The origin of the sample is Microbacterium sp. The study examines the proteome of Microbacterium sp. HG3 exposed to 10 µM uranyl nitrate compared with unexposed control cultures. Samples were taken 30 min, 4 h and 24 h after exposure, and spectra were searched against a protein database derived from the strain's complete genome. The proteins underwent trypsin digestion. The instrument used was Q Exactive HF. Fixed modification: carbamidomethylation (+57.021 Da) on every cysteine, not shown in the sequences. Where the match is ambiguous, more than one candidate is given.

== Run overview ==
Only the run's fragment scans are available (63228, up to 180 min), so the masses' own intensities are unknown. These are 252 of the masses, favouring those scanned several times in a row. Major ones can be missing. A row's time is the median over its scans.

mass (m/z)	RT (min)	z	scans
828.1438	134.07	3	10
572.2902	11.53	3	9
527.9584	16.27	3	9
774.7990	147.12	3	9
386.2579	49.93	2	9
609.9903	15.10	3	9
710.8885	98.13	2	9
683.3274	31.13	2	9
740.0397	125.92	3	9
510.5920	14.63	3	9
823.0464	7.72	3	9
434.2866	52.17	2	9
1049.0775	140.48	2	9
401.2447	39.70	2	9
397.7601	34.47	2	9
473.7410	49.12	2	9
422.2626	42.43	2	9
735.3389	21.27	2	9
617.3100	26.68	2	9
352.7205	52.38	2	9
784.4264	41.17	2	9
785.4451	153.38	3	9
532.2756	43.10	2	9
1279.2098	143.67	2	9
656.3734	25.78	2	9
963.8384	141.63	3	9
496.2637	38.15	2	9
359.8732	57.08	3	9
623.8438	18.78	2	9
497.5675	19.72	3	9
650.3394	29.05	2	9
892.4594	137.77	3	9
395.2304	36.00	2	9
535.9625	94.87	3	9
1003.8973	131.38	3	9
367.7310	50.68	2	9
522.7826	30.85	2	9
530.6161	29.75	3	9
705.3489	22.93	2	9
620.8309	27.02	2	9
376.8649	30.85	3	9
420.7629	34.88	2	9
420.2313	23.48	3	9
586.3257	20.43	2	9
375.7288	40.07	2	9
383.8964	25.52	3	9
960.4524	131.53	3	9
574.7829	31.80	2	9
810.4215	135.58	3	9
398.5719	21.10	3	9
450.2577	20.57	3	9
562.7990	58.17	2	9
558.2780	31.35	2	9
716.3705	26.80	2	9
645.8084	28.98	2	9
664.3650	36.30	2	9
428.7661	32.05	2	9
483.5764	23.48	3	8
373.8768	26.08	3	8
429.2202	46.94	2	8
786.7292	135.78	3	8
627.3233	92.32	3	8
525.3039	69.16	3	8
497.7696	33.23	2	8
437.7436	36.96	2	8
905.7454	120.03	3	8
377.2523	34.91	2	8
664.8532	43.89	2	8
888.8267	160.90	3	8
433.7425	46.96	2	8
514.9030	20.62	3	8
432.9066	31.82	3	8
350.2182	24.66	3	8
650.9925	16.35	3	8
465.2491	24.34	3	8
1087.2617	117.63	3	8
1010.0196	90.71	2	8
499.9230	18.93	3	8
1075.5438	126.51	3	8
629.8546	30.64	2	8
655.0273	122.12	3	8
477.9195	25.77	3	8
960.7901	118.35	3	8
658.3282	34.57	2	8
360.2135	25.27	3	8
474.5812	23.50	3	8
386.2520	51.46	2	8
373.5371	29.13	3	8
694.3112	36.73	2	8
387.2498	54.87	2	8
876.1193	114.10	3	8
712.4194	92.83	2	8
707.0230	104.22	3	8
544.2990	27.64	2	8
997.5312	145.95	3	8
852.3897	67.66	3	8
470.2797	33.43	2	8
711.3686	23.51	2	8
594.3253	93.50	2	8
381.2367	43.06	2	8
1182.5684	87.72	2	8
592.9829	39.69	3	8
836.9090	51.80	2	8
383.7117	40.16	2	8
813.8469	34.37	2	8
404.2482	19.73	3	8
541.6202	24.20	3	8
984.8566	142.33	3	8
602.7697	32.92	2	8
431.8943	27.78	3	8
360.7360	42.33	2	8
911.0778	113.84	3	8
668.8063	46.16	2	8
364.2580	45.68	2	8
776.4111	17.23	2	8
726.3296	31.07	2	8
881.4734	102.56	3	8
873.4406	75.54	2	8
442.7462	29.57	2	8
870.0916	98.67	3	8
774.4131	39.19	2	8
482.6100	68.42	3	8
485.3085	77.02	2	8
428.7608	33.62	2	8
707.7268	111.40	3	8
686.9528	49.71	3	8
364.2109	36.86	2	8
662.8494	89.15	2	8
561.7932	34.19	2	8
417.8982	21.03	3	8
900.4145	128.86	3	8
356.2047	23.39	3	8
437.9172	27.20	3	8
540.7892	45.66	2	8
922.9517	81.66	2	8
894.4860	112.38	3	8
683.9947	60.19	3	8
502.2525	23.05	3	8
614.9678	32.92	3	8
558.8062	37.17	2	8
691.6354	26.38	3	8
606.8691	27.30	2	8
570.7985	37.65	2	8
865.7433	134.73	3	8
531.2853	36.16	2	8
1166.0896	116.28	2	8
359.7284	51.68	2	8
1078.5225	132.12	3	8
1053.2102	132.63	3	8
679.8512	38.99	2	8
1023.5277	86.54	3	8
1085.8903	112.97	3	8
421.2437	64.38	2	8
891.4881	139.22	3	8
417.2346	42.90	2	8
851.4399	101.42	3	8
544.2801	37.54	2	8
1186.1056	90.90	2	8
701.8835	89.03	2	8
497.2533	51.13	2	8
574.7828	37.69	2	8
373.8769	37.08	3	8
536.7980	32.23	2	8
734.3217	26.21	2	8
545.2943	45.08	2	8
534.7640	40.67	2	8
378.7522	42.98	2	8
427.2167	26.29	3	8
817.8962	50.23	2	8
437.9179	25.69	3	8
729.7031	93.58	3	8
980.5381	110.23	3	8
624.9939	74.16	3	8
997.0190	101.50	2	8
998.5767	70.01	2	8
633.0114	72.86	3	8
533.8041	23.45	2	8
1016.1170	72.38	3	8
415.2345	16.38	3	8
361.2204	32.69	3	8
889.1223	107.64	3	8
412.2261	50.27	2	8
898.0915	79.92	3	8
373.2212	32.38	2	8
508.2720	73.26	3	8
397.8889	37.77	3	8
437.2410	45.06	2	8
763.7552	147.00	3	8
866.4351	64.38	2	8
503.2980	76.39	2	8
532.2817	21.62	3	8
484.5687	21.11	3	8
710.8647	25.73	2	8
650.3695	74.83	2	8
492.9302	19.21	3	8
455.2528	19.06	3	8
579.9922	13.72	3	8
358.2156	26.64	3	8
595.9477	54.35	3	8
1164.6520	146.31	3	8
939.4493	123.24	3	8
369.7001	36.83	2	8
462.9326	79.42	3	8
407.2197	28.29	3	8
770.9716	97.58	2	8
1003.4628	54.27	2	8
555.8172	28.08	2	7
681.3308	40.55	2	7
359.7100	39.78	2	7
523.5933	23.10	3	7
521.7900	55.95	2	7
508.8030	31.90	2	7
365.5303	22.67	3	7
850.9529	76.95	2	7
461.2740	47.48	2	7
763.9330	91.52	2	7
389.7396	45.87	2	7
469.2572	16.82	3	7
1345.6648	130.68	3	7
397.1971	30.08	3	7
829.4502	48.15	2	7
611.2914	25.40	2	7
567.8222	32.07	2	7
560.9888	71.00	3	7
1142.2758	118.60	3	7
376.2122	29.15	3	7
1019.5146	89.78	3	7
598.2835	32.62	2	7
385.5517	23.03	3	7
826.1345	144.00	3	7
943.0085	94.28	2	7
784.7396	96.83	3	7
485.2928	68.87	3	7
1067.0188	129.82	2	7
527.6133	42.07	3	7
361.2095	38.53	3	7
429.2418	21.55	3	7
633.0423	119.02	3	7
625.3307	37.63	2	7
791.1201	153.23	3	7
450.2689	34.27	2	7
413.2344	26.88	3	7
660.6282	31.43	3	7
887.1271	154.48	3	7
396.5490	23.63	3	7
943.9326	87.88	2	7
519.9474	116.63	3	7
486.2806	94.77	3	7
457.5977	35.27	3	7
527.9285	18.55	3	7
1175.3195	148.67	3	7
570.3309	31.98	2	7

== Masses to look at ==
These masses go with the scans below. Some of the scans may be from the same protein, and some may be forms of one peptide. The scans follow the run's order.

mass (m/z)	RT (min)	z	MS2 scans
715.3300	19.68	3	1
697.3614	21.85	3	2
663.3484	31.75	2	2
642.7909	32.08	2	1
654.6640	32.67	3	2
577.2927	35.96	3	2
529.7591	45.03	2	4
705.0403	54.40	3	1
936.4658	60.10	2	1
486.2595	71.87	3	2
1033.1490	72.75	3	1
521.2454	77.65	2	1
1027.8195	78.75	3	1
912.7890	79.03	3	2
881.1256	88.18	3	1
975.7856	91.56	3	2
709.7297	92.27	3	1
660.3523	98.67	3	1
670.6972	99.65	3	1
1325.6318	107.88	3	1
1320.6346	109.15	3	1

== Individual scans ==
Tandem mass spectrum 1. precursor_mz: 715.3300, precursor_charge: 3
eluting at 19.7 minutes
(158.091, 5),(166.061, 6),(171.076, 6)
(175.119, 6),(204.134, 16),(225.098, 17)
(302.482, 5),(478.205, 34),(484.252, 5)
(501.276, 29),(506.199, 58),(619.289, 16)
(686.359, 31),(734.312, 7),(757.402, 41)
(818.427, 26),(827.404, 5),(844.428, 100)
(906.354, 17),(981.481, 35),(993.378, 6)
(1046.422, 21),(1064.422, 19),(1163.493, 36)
Interpretation: [Gln->pyro-Glu]-QGEAHLDGDSAVHSANAPQTR
Assignment confidence: confident, 99%
Not ruled out: -
Source protein: DUF5302 domain-containing protein (NMQ05_10385, A0ACD4B241, Microbacterium maritypicum)
Ion assignments:
158.09: y1-17
175.12: y1
225.10: internal HS
478.21: a5
484.25: y4-17
501.28: y4
506.20: b5
619.29: b6
686.36: y6
734.31: b7
757.40: y7
827.40: y8-17
844.43: y8
906.35: b9
981.48: y9
993.38: b10
1046.42: b11-18
1064.42: b11
1163.49: b12

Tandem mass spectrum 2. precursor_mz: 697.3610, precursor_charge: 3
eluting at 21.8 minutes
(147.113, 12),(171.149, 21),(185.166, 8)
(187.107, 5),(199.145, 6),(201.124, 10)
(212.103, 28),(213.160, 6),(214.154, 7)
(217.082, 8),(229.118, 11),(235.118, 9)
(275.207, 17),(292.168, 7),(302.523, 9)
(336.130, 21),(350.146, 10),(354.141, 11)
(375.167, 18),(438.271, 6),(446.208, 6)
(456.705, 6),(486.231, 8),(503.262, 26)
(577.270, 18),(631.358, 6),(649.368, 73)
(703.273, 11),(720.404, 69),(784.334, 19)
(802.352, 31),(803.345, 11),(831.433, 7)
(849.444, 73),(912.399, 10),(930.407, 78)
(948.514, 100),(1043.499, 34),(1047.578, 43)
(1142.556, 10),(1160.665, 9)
Interpretation: ESHPHDVQIVVEAPNYKK
Assignment confidence: confident, 99%
Not ruled out: -
Source protein: IMP dehydrogenase (guaB, A0ACD4B9H0, Microbacterium maritypicum)
Ion assignments:
147.11: y1
171.15: internal VV-28
185.17: internal IV-28
199.15: internal VV
201.12: internal VE-28
212.10: internal PN
213.16: internal IV
217.08: b2
229.12: internal VE
235.12: internal HP
275.21: y2
292.17: internal YK
336.13: b3-18
350.15: internal PHD
354.14: b3
375.17: internal PNY
438.27: y3
456.71: b8-18^2+
503.26: internal PNYK
577.27: internal PHDVQ
649.37: y5
703.27: b6
720.40: y6
784.33: b7-18
802.35: b7
831.43: y7-18
849.44: y7
912.40: b8-18
930.41: b8
948.51: y8
1043.50: b9
1047.58: y9
1142.56: b10
1160.67: y10

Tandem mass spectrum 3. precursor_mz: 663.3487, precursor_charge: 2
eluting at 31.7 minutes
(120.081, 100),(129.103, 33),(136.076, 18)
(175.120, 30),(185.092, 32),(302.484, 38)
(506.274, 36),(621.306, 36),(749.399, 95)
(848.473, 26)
Interpretation: QTTFVKDVMTR
Assignment confidence: confident, 99%
Not ruled out: -
Source protein: IMP dehydrogenase (guaB, A0ACD4B9H0, Microbacterium maritypicum)
Ion assignments:
120.08: Imm-F
175.12: y1
506.27: y4
621.31: y5
749.40: y6
848.47: y7

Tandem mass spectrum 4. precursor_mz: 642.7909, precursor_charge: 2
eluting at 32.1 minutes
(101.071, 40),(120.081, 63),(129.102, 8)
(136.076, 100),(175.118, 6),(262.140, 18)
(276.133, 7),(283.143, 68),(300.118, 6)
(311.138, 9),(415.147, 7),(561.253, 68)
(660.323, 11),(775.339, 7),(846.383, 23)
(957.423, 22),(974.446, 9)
Interpretation: YFQADVPSDDK
Assignment confidence: confident, 99%
Not ruled out: -
Source protein: IMP dehydrogenase (guaB, A0ACD4B9H0, Microbacterium maritypicum)
Ion assignments:
101.07: Imm-Q
120.08: Imm-F
129.10: y1-18
136.08: Imm-Y
262.14: y2
276.13: internal FQ
283.14: a2
300.12: internal PSD
311.14: b2
415.15: internal PSDD
561.25: y5
660.32: y6
775.34: y7
846.38: y8
957.42: y9-17
974.45: y9

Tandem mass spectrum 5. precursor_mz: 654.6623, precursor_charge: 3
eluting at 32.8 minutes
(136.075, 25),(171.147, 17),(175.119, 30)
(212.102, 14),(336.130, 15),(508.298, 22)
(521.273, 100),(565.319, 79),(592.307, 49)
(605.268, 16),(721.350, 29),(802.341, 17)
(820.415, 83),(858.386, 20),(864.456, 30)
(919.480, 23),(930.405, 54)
Against scan 2, this peptide measures about 128.10 Da lighter. The peaks in common include that scan's b7 and b8. Shifted by that mass: scan 2's y5 to 521.27 (y4 here), y6 to 592.31 (y5 here), y7 to 721.35 (y6 here), y8 to 820.42 (y7 here), y9 to 919.48 (y8 here).
Interpretation: ESHPHDVQIVVEAPNYK
Assignment confidence: fairly confident, 90%
Not ruled out: -
Source protein: IMP dehydrogenase (guaB, A0ACD4B9H0, Microbacterium maritypicum)
Ion assignments:
136.08: Imm-Y
212.10: internal PN
336.13: b3-18
521.27: y4
592.31: y5
721.35: y6
802.34: b7
820.42: y7
864.46: y15-18^2+
919.48: y8
930.41: b8

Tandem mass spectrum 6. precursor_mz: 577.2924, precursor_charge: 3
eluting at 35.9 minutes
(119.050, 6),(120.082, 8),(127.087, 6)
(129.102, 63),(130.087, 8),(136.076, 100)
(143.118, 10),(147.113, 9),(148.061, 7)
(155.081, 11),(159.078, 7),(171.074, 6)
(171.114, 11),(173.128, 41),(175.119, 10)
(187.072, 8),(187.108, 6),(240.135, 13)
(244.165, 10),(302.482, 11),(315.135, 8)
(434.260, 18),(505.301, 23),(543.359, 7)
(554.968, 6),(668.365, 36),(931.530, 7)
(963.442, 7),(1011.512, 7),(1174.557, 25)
Interpretation: LGEQKYEDVYASTVK
Assignment confidence: confident, 99%
Not ruled out: -
Source protein: 1-acyl-sn-glycerol-3-phosphate acyltransferase (NMQ05_07100, A0ACD4BAP8, Microbacterium maritypicum)
Ion assignments:
129.10: y1-18
130.09: y1-17
136.08: Imm-Y
143.12: a2
147.11: y1
159.08: internal AS
171.11: b2
187.07: internal GE
434.26: y4
505.30: y5
668.37: y6
963.44: b8
1011.51: y9
1174.56: y10

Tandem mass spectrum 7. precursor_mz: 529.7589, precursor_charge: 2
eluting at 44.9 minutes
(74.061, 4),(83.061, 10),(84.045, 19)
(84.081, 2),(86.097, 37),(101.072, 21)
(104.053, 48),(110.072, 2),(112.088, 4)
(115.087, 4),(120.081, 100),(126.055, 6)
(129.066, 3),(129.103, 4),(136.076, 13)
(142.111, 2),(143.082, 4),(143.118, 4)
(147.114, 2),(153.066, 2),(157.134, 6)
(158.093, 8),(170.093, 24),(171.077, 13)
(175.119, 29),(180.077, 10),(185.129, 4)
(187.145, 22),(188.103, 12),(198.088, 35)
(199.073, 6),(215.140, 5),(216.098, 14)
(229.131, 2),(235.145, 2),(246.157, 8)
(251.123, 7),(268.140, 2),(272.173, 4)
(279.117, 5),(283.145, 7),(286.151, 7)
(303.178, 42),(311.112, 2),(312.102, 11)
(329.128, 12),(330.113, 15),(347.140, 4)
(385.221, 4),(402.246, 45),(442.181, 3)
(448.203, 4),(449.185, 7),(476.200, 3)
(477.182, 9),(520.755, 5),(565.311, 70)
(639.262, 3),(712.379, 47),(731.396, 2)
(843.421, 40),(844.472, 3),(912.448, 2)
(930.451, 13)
Interpretation: QSMFYVGAR
Assignment confidence: confident, 99%
Not ruled out: -
Source protein: IMP dehydrogenase (guaB, A0ACD4B9H0, Microbacterium maritypicum)
Ion assignments:
84.05: Imm-Q-17
101.07: a1
104.05: Imm-M
112.09: Imm-R-17
120.08: Imm-F
129.07: internal GA
136.08: Imm-Y
158.09: y1-17
175.12: y1
188.10: a2
198.09: b2-18
199.07: b2-17
216.10: b2
229.13: y2-17
246.16: y2
251.12: internal MF-28
279.12: internal MF
286.15: y3-17
303.18: y3
329.13: b3-18
330.11: b3-17
347.14: b3
385.22: y4-17
402.25: y4
442.18: internal MFY
476.20: b4-18
477.18: b4-17
520.76: precursor-18^2+
565.31: y5
639.26: b5-18
712.38: y6
843.42: y7
912.45: y8-18
930.45: y8

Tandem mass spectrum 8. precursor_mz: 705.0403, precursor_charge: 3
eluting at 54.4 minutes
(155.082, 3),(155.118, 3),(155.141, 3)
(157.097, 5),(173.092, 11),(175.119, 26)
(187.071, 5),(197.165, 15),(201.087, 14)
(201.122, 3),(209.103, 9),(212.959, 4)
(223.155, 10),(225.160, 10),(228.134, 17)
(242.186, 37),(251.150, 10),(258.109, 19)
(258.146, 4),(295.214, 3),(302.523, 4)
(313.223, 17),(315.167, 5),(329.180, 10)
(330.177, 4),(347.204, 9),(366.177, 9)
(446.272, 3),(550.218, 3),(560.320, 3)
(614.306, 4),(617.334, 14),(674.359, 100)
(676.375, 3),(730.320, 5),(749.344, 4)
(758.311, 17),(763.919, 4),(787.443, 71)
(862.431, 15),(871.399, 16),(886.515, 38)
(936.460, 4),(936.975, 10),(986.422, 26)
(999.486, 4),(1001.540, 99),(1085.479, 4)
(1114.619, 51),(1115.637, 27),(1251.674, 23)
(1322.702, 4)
Interpretation: LKADESFAHIDVIGGNVATR
Assignment confidence: confident, 99%
Not ruled out: -
Source protein: a variant or close relative of IMP dehydrogenase (guaB, A0ACD4B9H0, Microbacterium maritypicum)
Ion assignments:
155.08: internal AT-18
173.09: internal AT
175.12: y1
187.07: internal AD
209.10: internal AH
223.16: internal HI-28
225.16: b2-17
228.13: internal IGG
242.19: b2
251.15: internal HI
295.21: b3-18
313.22: b3
315.17: internal KAD
330.18: y3-17
347.20: y3
366.18: internal HID
446.27: y4
560.32: y5
614.31: b11^2+
617.33: y6
674.36: y7
787.44: y8
862.43: b8
886.52: y9
936.46: y18^2+
999.49: b9
1001.54: y10
1114.62: y11
1251.67: y12
1322.70: y13

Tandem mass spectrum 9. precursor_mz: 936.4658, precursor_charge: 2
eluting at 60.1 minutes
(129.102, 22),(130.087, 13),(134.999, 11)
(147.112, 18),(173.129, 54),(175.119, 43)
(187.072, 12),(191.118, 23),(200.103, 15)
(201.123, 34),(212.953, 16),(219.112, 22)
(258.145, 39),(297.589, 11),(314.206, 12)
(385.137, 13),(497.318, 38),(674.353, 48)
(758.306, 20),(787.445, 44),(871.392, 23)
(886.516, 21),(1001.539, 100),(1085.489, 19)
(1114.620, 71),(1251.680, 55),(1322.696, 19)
Compared with scan 8, the neutral mass is about 241.18 Da lighter. The peaks in common include scan 8's y1, y7, y8, y9, y10, y11, y12 and y13. Shifted by that mass: that scan's b9 to 758.31 (b7 here).
Interpretation: ADESFAHIDVIGGNVATR
Assignment confidence: confident, 99%
Not ruled out: -
Source protein: a variant or close relative of IMP dehydrogenase (guaB, A0ACD4B9H0, Microbacterium maritypicum)
Ion assignments:
175.12: y1
187.07: b2
191.12: internal FA-28
219.11: internal FA
385.14: b4-18
674.35: y7
758.31: b7
787.45: y8
871.39: b8
886.52: y9
1001.54: y10
1085.49: b10
1114.62: y11
1251.68: y12
1322.70: y13

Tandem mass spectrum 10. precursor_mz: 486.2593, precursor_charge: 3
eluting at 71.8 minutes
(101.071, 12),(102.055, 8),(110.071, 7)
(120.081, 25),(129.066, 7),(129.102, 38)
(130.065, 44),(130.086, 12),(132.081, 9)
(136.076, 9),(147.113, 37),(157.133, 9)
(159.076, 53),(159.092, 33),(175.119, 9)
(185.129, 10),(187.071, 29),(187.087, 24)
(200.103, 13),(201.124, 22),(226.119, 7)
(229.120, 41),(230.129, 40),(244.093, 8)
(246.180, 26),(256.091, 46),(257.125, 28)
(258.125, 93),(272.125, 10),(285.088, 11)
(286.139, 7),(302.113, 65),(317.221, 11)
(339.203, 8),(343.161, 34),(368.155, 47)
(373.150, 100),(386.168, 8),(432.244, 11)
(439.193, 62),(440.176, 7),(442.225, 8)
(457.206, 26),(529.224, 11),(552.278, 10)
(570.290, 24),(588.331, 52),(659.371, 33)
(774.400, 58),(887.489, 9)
Interpretation: EGAQALIDAGVDAVK
Assignment confidence: confident, 99%
Not ruled out: -
Source protein: IMP dehydrogenase (guaB, A0ACD4B9H0, Microbacterium maritypicum)
Ion assignments:
101.07: Imm-Q
102.06: a1
129.10: y1-18
130.09: y1-17
147.11: y1
159.08: a2
187.07: b2
244.09: internal DAG
246.18: y2
257.13: internal GAQ
272.13: internal GVD
286.14: internal VDA
317.22: y3
343.16: internal DAGV
368.16: b4-18
386.17: b4
432.24: y4
439.19: b5-18
440.18: b5-17
457.21: b5
552.28: b6-18
570.29: b6
588.33: y6
659.37: y7
774.40: y8
887.49: y9

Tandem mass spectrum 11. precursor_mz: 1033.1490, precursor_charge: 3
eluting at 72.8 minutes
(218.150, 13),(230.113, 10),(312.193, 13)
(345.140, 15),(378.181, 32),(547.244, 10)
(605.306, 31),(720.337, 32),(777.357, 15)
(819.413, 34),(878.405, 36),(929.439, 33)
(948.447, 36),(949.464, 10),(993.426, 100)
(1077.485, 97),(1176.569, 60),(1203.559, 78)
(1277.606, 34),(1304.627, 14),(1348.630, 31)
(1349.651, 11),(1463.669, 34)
Interpretation: RSESGM[Oxidation]ITDPITTTQDATVEEVDNLCAK
Assignment confidence: confident, 99%
Not ruled out: -
Source protein: IMP dehydrogenase (guaB, A0ACD4B9H0, Microbacterium maritypicum)
Ion assignments:
218.15: y2
230.11: internal TQ
312.19: internal PIT
345.14: internal TQD
378.18: y3
605.31: y5
720.34: y6
777.36: b7
819.41: y7
878.41: b8
929.44: b9-64
948.45: y8
993.43: b9
1077.49: y9
1176.57: y10
1203.56: b11
1277.61: y11
1304.63: b12
1348.63: y12
1463.67: y13

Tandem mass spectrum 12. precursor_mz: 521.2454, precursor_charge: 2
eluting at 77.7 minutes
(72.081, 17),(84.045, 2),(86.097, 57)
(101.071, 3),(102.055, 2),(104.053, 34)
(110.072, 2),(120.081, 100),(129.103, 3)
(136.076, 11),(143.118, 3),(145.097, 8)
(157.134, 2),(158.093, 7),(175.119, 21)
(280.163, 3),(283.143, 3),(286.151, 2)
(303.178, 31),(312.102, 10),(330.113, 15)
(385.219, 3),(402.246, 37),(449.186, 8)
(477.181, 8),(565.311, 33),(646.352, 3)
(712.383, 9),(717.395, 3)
Against scan 7, the neutral mass is about 17.03 Da lighter. Recurring here: that scan's y1, y3, y4, y5 and y6. Shifted by that mass: that scan's b3 to 330.11.
Interpretation: [Gln->pyro-Glu]-QSMFYVGAR
Assignment confidence: confident, 99%
Not ruled out: -
Source protein: IMP dehydrogenase (guaB, A0ACD4B9H0, Microbacterium maritypicum)
Ion assignments:
72.08: Imm-V
84.05: a1
101.07: Imm-Q
104.05: Imm-M
120.08: Imm-F
136.08: Imm-Y
158.09: y1-17
175.12: y1
286.15: y3-17
303.18: y3
312.10: b3-18
330.11: b3
385.22: y4-17
402.25: y4
449.19: a4
477.18: b4
565.31: y5
712.38: y6

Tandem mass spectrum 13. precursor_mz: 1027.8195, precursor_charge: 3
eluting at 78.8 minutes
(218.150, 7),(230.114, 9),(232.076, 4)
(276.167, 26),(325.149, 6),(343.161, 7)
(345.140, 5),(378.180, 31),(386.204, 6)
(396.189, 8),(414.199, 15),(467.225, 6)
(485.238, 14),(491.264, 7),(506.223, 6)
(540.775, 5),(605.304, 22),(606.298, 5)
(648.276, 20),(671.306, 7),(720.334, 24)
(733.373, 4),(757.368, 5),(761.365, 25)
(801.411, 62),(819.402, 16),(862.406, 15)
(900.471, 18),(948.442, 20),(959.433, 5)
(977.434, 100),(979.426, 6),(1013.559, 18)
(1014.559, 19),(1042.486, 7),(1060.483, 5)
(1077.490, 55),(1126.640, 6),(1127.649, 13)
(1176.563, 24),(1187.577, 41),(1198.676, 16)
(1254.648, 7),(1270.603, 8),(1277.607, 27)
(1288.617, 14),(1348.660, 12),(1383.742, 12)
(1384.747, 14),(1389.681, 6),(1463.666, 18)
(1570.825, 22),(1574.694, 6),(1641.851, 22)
Compared with scan 11, this peptide measures about 15.99 Da lighter. Recurring here: that scan's y5, y6, y7, y8, y9, y10, y11 and y13. Moved by the same mass: scan 11's b7 to 761.37, b8 to 862.41, b9 to 977.43, b11 to 1187.58, b12 to 1288.62.
Interpretation: RSESGMITDPITTTQDATVEEVDNLCAK
Assignment confidence: confident, 99%
Not ruled out: -
Source protein: IMP dehydrogenase (guaB, A0ACD4B9H0, Microbacterium maritypicum)
Ion assignments:
218.15: y2
230.11: internal TQ
232.08: internal CA
345.14: internal TQD
378.18: y3
491.26: y4
605.30: y5
648.28: b6
720.33: y6
761.37: b7
819.40: y7
862.41: b8
948.44: y8
959.43: b9-18
977.43: b9
1077.49: y9
1176.56: y10
1187.58: b11
1270.60: b12-18
1277.61: y11
1288.62: b12
1389.68: b13
1463.67: y13
1574.69: y14-17
Another precursor seems to contribute: SPSAAAGEGEALLVPVVDDTR, charge 2, m/z 1027.52; its peaks: y2 276.17, b4 343.16, b5 414.20, b6 485.24, y4 506.22, y7 801.41, y9 1013.56, y10 1126.64, y13 1383.74

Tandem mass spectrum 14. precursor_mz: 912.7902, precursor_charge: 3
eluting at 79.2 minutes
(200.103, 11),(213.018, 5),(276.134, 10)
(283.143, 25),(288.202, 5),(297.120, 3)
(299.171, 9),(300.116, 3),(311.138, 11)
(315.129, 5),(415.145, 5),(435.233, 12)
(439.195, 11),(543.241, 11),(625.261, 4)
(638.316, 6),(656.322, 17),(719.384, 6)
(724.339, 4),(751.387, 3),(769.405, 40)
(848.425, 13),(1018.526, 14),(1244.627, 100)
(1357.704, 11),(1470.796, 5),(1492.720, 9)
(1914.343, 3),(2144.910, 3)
Interpretation: YFQADVPSDDKLIPEGIEGQVPYR
Assignment confidence: fairly confident, 90%
Not ruled out: -
Source protein: IMP dehydrogenase (guaB, A0ACD4B9H0, Microbacterium maritypicum)
Ion assignments:
200.10: internal QA
276.13: internal FQ
283.14: a2
300.12: internal PSD
311.14: b2
315.13: internal QAD
415.15: internal PSDD
435.23: y3
439.20: b3
543.24: internal PSDDK
625.26: b5
656.32: internal PSDDKL
719.38: y6
724.34: b6
848.43: y7
1018.53: y9
1244.63: y11
1357.70: y12
1470.80: y13
1492.72: b13

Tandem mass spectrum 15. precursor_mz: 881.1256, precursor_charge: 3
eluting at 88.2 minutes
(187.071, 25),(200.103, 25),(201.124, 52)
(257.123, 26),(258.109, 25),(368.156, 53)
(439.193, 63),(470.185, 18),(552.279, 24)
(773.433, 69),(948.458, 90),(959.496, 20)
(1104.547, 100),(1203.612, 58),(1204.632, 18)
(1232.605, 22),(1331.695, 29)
Interpretation: EGAQALIDAGVDAVKVGVGPGSICTTR
Assignment confidence: tentative, 60%
Not ruled out: -
Source protein: IMP dehydrogenase (guaB, A0ACD4B9H0, Microbacterium maritypicum), if the peptide is right
Ion assignments:
187.07: b2
200.10: internal AQ
201.12: internal SI
257.12: internal GAQ
258.11: b3
368.16: b4-18
439.19: b5-18
552.28: b6-18
948.46: y9
1104.55: y11
1203.61: y12

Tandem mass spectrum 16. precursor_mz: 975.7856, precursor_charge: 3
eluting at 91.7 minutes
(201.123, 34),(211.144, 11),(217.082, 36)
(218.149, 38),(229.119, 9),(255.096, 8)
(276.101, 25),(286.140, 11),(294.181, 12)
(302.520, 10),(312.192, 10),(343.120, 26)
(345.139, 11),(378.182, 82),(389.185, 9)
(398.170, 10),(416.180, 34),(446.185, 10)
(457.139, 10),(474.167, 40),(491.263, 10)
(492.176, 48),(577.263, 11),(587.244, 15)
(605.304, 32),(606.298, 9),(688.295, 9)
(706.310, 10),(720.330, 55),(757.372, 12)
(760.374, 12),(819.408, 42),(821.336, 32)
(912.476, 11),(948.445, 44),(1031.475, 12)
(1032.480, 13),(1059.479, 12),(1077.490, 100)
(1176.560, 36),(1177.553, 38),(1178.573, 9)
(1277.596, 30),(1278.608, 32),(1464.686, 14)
Relative to scan 13, this peptide measures about 156.10 Da lighter. Recurring here: scan 13's y4, y5, y6, y7, y8, y9, y10 and y11. Moved by the same mass: that scan's b6 to 492.18 (b5 here), b8 to 706.31 (b7 here), b9 to 821.34 (b8 here), b11 to 1031.48 (b10 here).
Interpretation: SESGMITDPITTTQDATVEEVDNLCAK
Assignment confidence: confident, 99%
Not ruled out: -
Source protein: IMP dehydrogenase (guaB, A0ACD4B9H0, Microbacterium maritypicum)
Ion assignments:
201.12: y2-17
211.14: internal PI
217.08: b2
218.15: y2
229.12: internal VE
276.10: internal SGM
294.18: internal PIT-18
312.19: internal PIT
343.12: b4-18
345.14: internal TQD
378.18: y3
389.19: internal SGMI
416.18: internal TQDA
474.17: b5-18
491.26: y4
492.18: b5
587.24: b6-18
605.30: y5
688.30: b7-18
706.31: b7
720.33: y6
819.41: y7
821.34: b8
948.45: y8
1031.48: b10
1032.48: b10 13C
1059.48: y9-18
1077.49: y9
1176.56: y10
1177.55: y10 13C
1277.60: y11
1278.61: y11 13C

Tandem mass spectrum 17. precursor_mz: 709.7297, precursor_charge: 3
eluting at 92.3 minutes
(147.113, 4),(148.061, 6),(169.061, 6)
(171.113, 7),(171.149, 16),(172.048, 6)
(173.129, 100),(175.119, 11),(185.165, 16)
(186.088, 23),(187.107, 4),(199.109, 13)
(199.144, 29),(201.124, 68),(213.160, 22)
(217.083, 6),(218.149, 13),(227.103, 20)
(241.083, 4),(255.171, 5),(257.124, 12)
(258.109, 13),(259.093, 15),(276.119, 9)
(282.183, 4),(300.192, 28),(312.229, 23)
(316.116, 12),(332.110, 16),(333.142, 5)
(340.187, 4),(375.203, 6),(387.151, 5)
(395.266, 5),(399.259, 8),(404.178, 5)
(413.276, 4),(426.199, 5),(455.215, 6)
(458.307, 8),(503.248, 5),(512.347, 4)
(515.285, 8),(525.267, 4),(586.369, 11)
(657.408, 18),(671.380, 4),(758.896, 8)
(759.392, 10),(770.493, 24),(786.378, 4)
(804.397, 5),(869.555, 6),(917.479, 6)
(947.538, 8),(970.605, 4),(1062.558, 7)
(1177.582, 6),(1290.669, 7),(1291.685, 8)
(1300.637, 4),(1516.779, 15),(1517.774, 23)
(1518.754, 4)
Interpretation: TVVVLVPELDDYLRPAEAK
Assignment confidence: confident, 99%
Not ruled out: -
Ion assignments:
147.11: y1
173.13: a2
201.12: b2
218.15: y2
282.18: b3-18
300.19: b3
312.23: internal VVL
340.19: internal PEL
399.26: b4
455.22: internal PELD
512.35: b5
515.29: y5
671.38: y6
758.90: y13^2+
759.39: y13^2+ 13C
947.54: y8
1062.56: y9
1177.58: y10
1290.67: y11
1516.78: y13
1517.77: y13 13C
Another precursor seems to contribute: TVGDAVNFIVAGQE, charge 2, m/z 710.36; its peaks: y1 148.06, y2 276.12, y3 333.14, y4 404.18, y5 503.25, b9 917.48

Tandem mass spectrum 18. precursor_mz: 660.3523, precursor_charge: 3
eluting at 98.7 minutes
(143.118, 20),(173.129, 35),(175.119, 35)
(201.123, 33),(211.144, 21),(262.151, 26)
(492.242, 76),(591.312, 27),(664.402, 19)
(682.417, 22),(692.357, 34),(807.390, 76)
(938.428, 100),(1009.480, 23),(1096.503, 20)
Interpretation: ISVATPLLSSAMDTVTESR at M+1
Assignment confidence: fairly confident, 90%
Not ruled out: -
Source protein: IMP dehydrogenase (guaB, A0ACD4B9H0, Microbacterium maritypicum)
Ion assignments:
173.13: a2
175.12: y1
201.12: b2
211.14: internal PL
262.15: y2
492.24: y4
591.31: y5
664.40: b7-18
682.42: b7
692.36: y6
807.39: y7
938.43: y8
1009.48: y9
1096.50: y10

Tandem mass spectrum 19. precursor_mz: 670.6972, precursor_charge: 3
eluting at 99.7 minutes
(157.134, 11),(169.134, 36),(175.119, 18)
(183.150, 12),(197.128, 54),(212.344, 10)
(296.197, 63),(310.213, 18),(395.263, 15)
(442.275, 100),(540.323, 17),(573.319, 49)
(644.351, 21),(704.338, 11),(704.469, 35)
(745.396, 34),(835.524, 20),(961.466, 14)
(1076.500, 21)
Interpretation: VPVVPVIMVDTDTAMPIGR
Assignment confidence: confident, 99%
Not ruled out: -
Source protein: 1-acyl-sn-glycerol-3-phosphate acyltransferase (NMQ05_07100, A0ACD4BAP8, Microbacterium maritypicum)
Ion assignments:
169.13: a2
175.12: y1
197.13: b2
296.20: b3
310.21: internal PVI
395.26: b4
442.28: y4
540.32: internal PVIMV
573.32: y5
644.35: y6
704.47: b7
745.40: y7
961.47: y9
1076.50: y10

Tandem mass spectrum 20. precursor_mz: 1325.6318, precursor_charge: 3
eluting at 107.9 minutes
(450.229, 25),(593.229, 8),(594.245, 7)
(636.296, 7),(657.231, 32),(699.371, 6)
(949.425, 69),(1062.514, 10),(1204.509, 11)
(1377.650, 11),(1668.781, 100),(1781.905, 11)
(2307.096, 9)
Interpretation: M[Oxidation]EQHDPFGFVGLTYDDVLLLPGHTDVIPSEADTSSR
Assignment confidence: tentative, 60%
Not ruled out: -
Source protein: IMP dehydrogenase (guaB, A0ACD4B9H0, Microbacterium maritypicum), if the peptide is right
Ion assignments:
450.23: y4
593.23: b5-64
594.25: b10-17^2+
636.30: y6
657.23: b5
949.43: y9
1062.51: y10
1204.51: b10
1377.65: y13
1668.78: y16
2307.10: b20

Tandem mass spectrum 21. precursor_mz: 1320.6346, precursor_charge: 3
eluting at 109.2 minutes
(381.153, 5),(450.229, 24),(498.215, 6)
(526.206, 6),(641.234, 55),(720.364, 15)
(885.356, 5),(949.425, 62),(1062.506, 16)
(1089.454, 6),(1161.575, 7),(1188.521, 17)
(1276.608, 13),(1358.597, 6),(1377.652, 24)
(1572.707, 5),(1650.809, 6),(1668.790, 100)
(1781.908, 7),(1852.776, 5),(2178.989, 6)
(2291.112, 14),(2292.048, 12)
Interpretation: MEQHDPFGFVGLTYDDVLLLPGHTDVIPSEADTSSR at M+1
Assignment confidence: fairly confident, 90%
Not ruled out: -
Source protein: IMP dehydrogenase (guaB, A0ACD4B9H0, Microbacterium maritypicum)
Ion assignments:
381.15: internal QHD
450.23: y4
498.22: a4
526.21: b4
641.23: b5
885.36: b7
949.43: y9
1062.51: y10
1089.45: b9
1161.58: y11
1188.52: b10
1276.61: y12
1358.60: b12
1377.65: y13
1650.81: y31-18^2+
1668.79: y16
1852.78: b16
2291.11: b20

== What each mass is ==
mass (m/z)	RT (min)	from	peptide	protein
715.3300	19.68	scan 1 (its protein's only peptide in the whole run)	[Gln->pyro-Glu]-QGEAHLDGDSAVHSANAPQTR	DUF5302 domain-containing protein (A0ACD4B241) (rests on one peptide)
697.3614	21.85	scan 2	ESHPHDVQIVVEAPNYKK	guaB
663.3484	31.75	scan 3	QTTFVKDVMTR	guaB
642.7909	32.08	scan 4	YFQADVPSDDK	guaB
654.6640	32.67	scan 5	ESHPHDVQIVVEAPNYK	guaB
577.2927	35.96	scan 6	LGEQKYEDVYASTVK	1-acyl-sn-glycerol-3-phosphate acyltransferase (A0ACD4BAP8)
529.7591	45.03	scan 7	QSMFYVGAR	guaB
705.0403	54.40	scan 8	LKADESFAHIDVIGGNVATR	a variant or close relative of guaB
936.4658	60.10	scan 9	ADESFAHIDVIGGNVATR	a variant or close relative of guaB
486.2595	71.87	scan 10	EGAQALIDAGVDAVK	guaB
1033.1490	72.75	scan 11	RSESGM[Oxidation]ITDPITTTQDATVEEVDNLCAK	guaB
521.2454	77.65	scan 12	[Gln->pyro-Glu]-QSMFYVGAR	guaB
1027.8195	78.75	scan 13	RSESGMITDPITTTQDATVEEVDNLCAK	guaB
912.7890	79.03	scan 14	YFQADVPSDDKLIPEGIEGQVPYR	guaB
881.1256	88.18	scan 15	EGAQALIDAGVDAVKVGVGPGSICTTR (uncertain)	guaB, if the peptide is right
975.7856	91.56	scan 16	SESGMITDPITTTQDATVEEVDNLCAK	guaB
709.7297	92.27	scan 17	TVVVLVPELDDYLRPAEAK	-
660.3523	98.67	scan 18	ISVATPLLSSAMDTVTESR at M+1	guaB
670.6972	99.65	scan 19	VPVVPVIMVDTDTAMPIGR	1-acyl-sn-glycerol-3-phosphate acyltransferase (A0ACD4BAP8)
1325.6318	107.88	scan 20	M[Oxidation]EQHDPFGFVGLTYDDVLLLPGHTDVIPSEADTSSR (uncertain)	guaB, if the peptide is right
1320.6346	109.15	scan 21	MEQHDPFGFVGLTYDDVLLLPGHTDVIPSEADTSSR at M+1	guaB

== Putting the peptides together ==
- Scans 2, 3, 4, 5, 7, 8, 9, 10, 11, 12, 13, 14, 16, 18 and 21: 13 peptides of IMP dehydrogenase (guaB, A0ACD4B9H0, Microbacterium maritypicum) or of its close relatives. Scans 15 and 20 may belong here too.
- Scans 6 and 19: 2 peptides of 1-acyl-sn-glycerol-3-phosphate acyltransferase (NMQ05_07100, A0ACD4BAP8, Microbacterium maritypicum). These scans cover residues 144-162 and 207-221 of its 229 residues.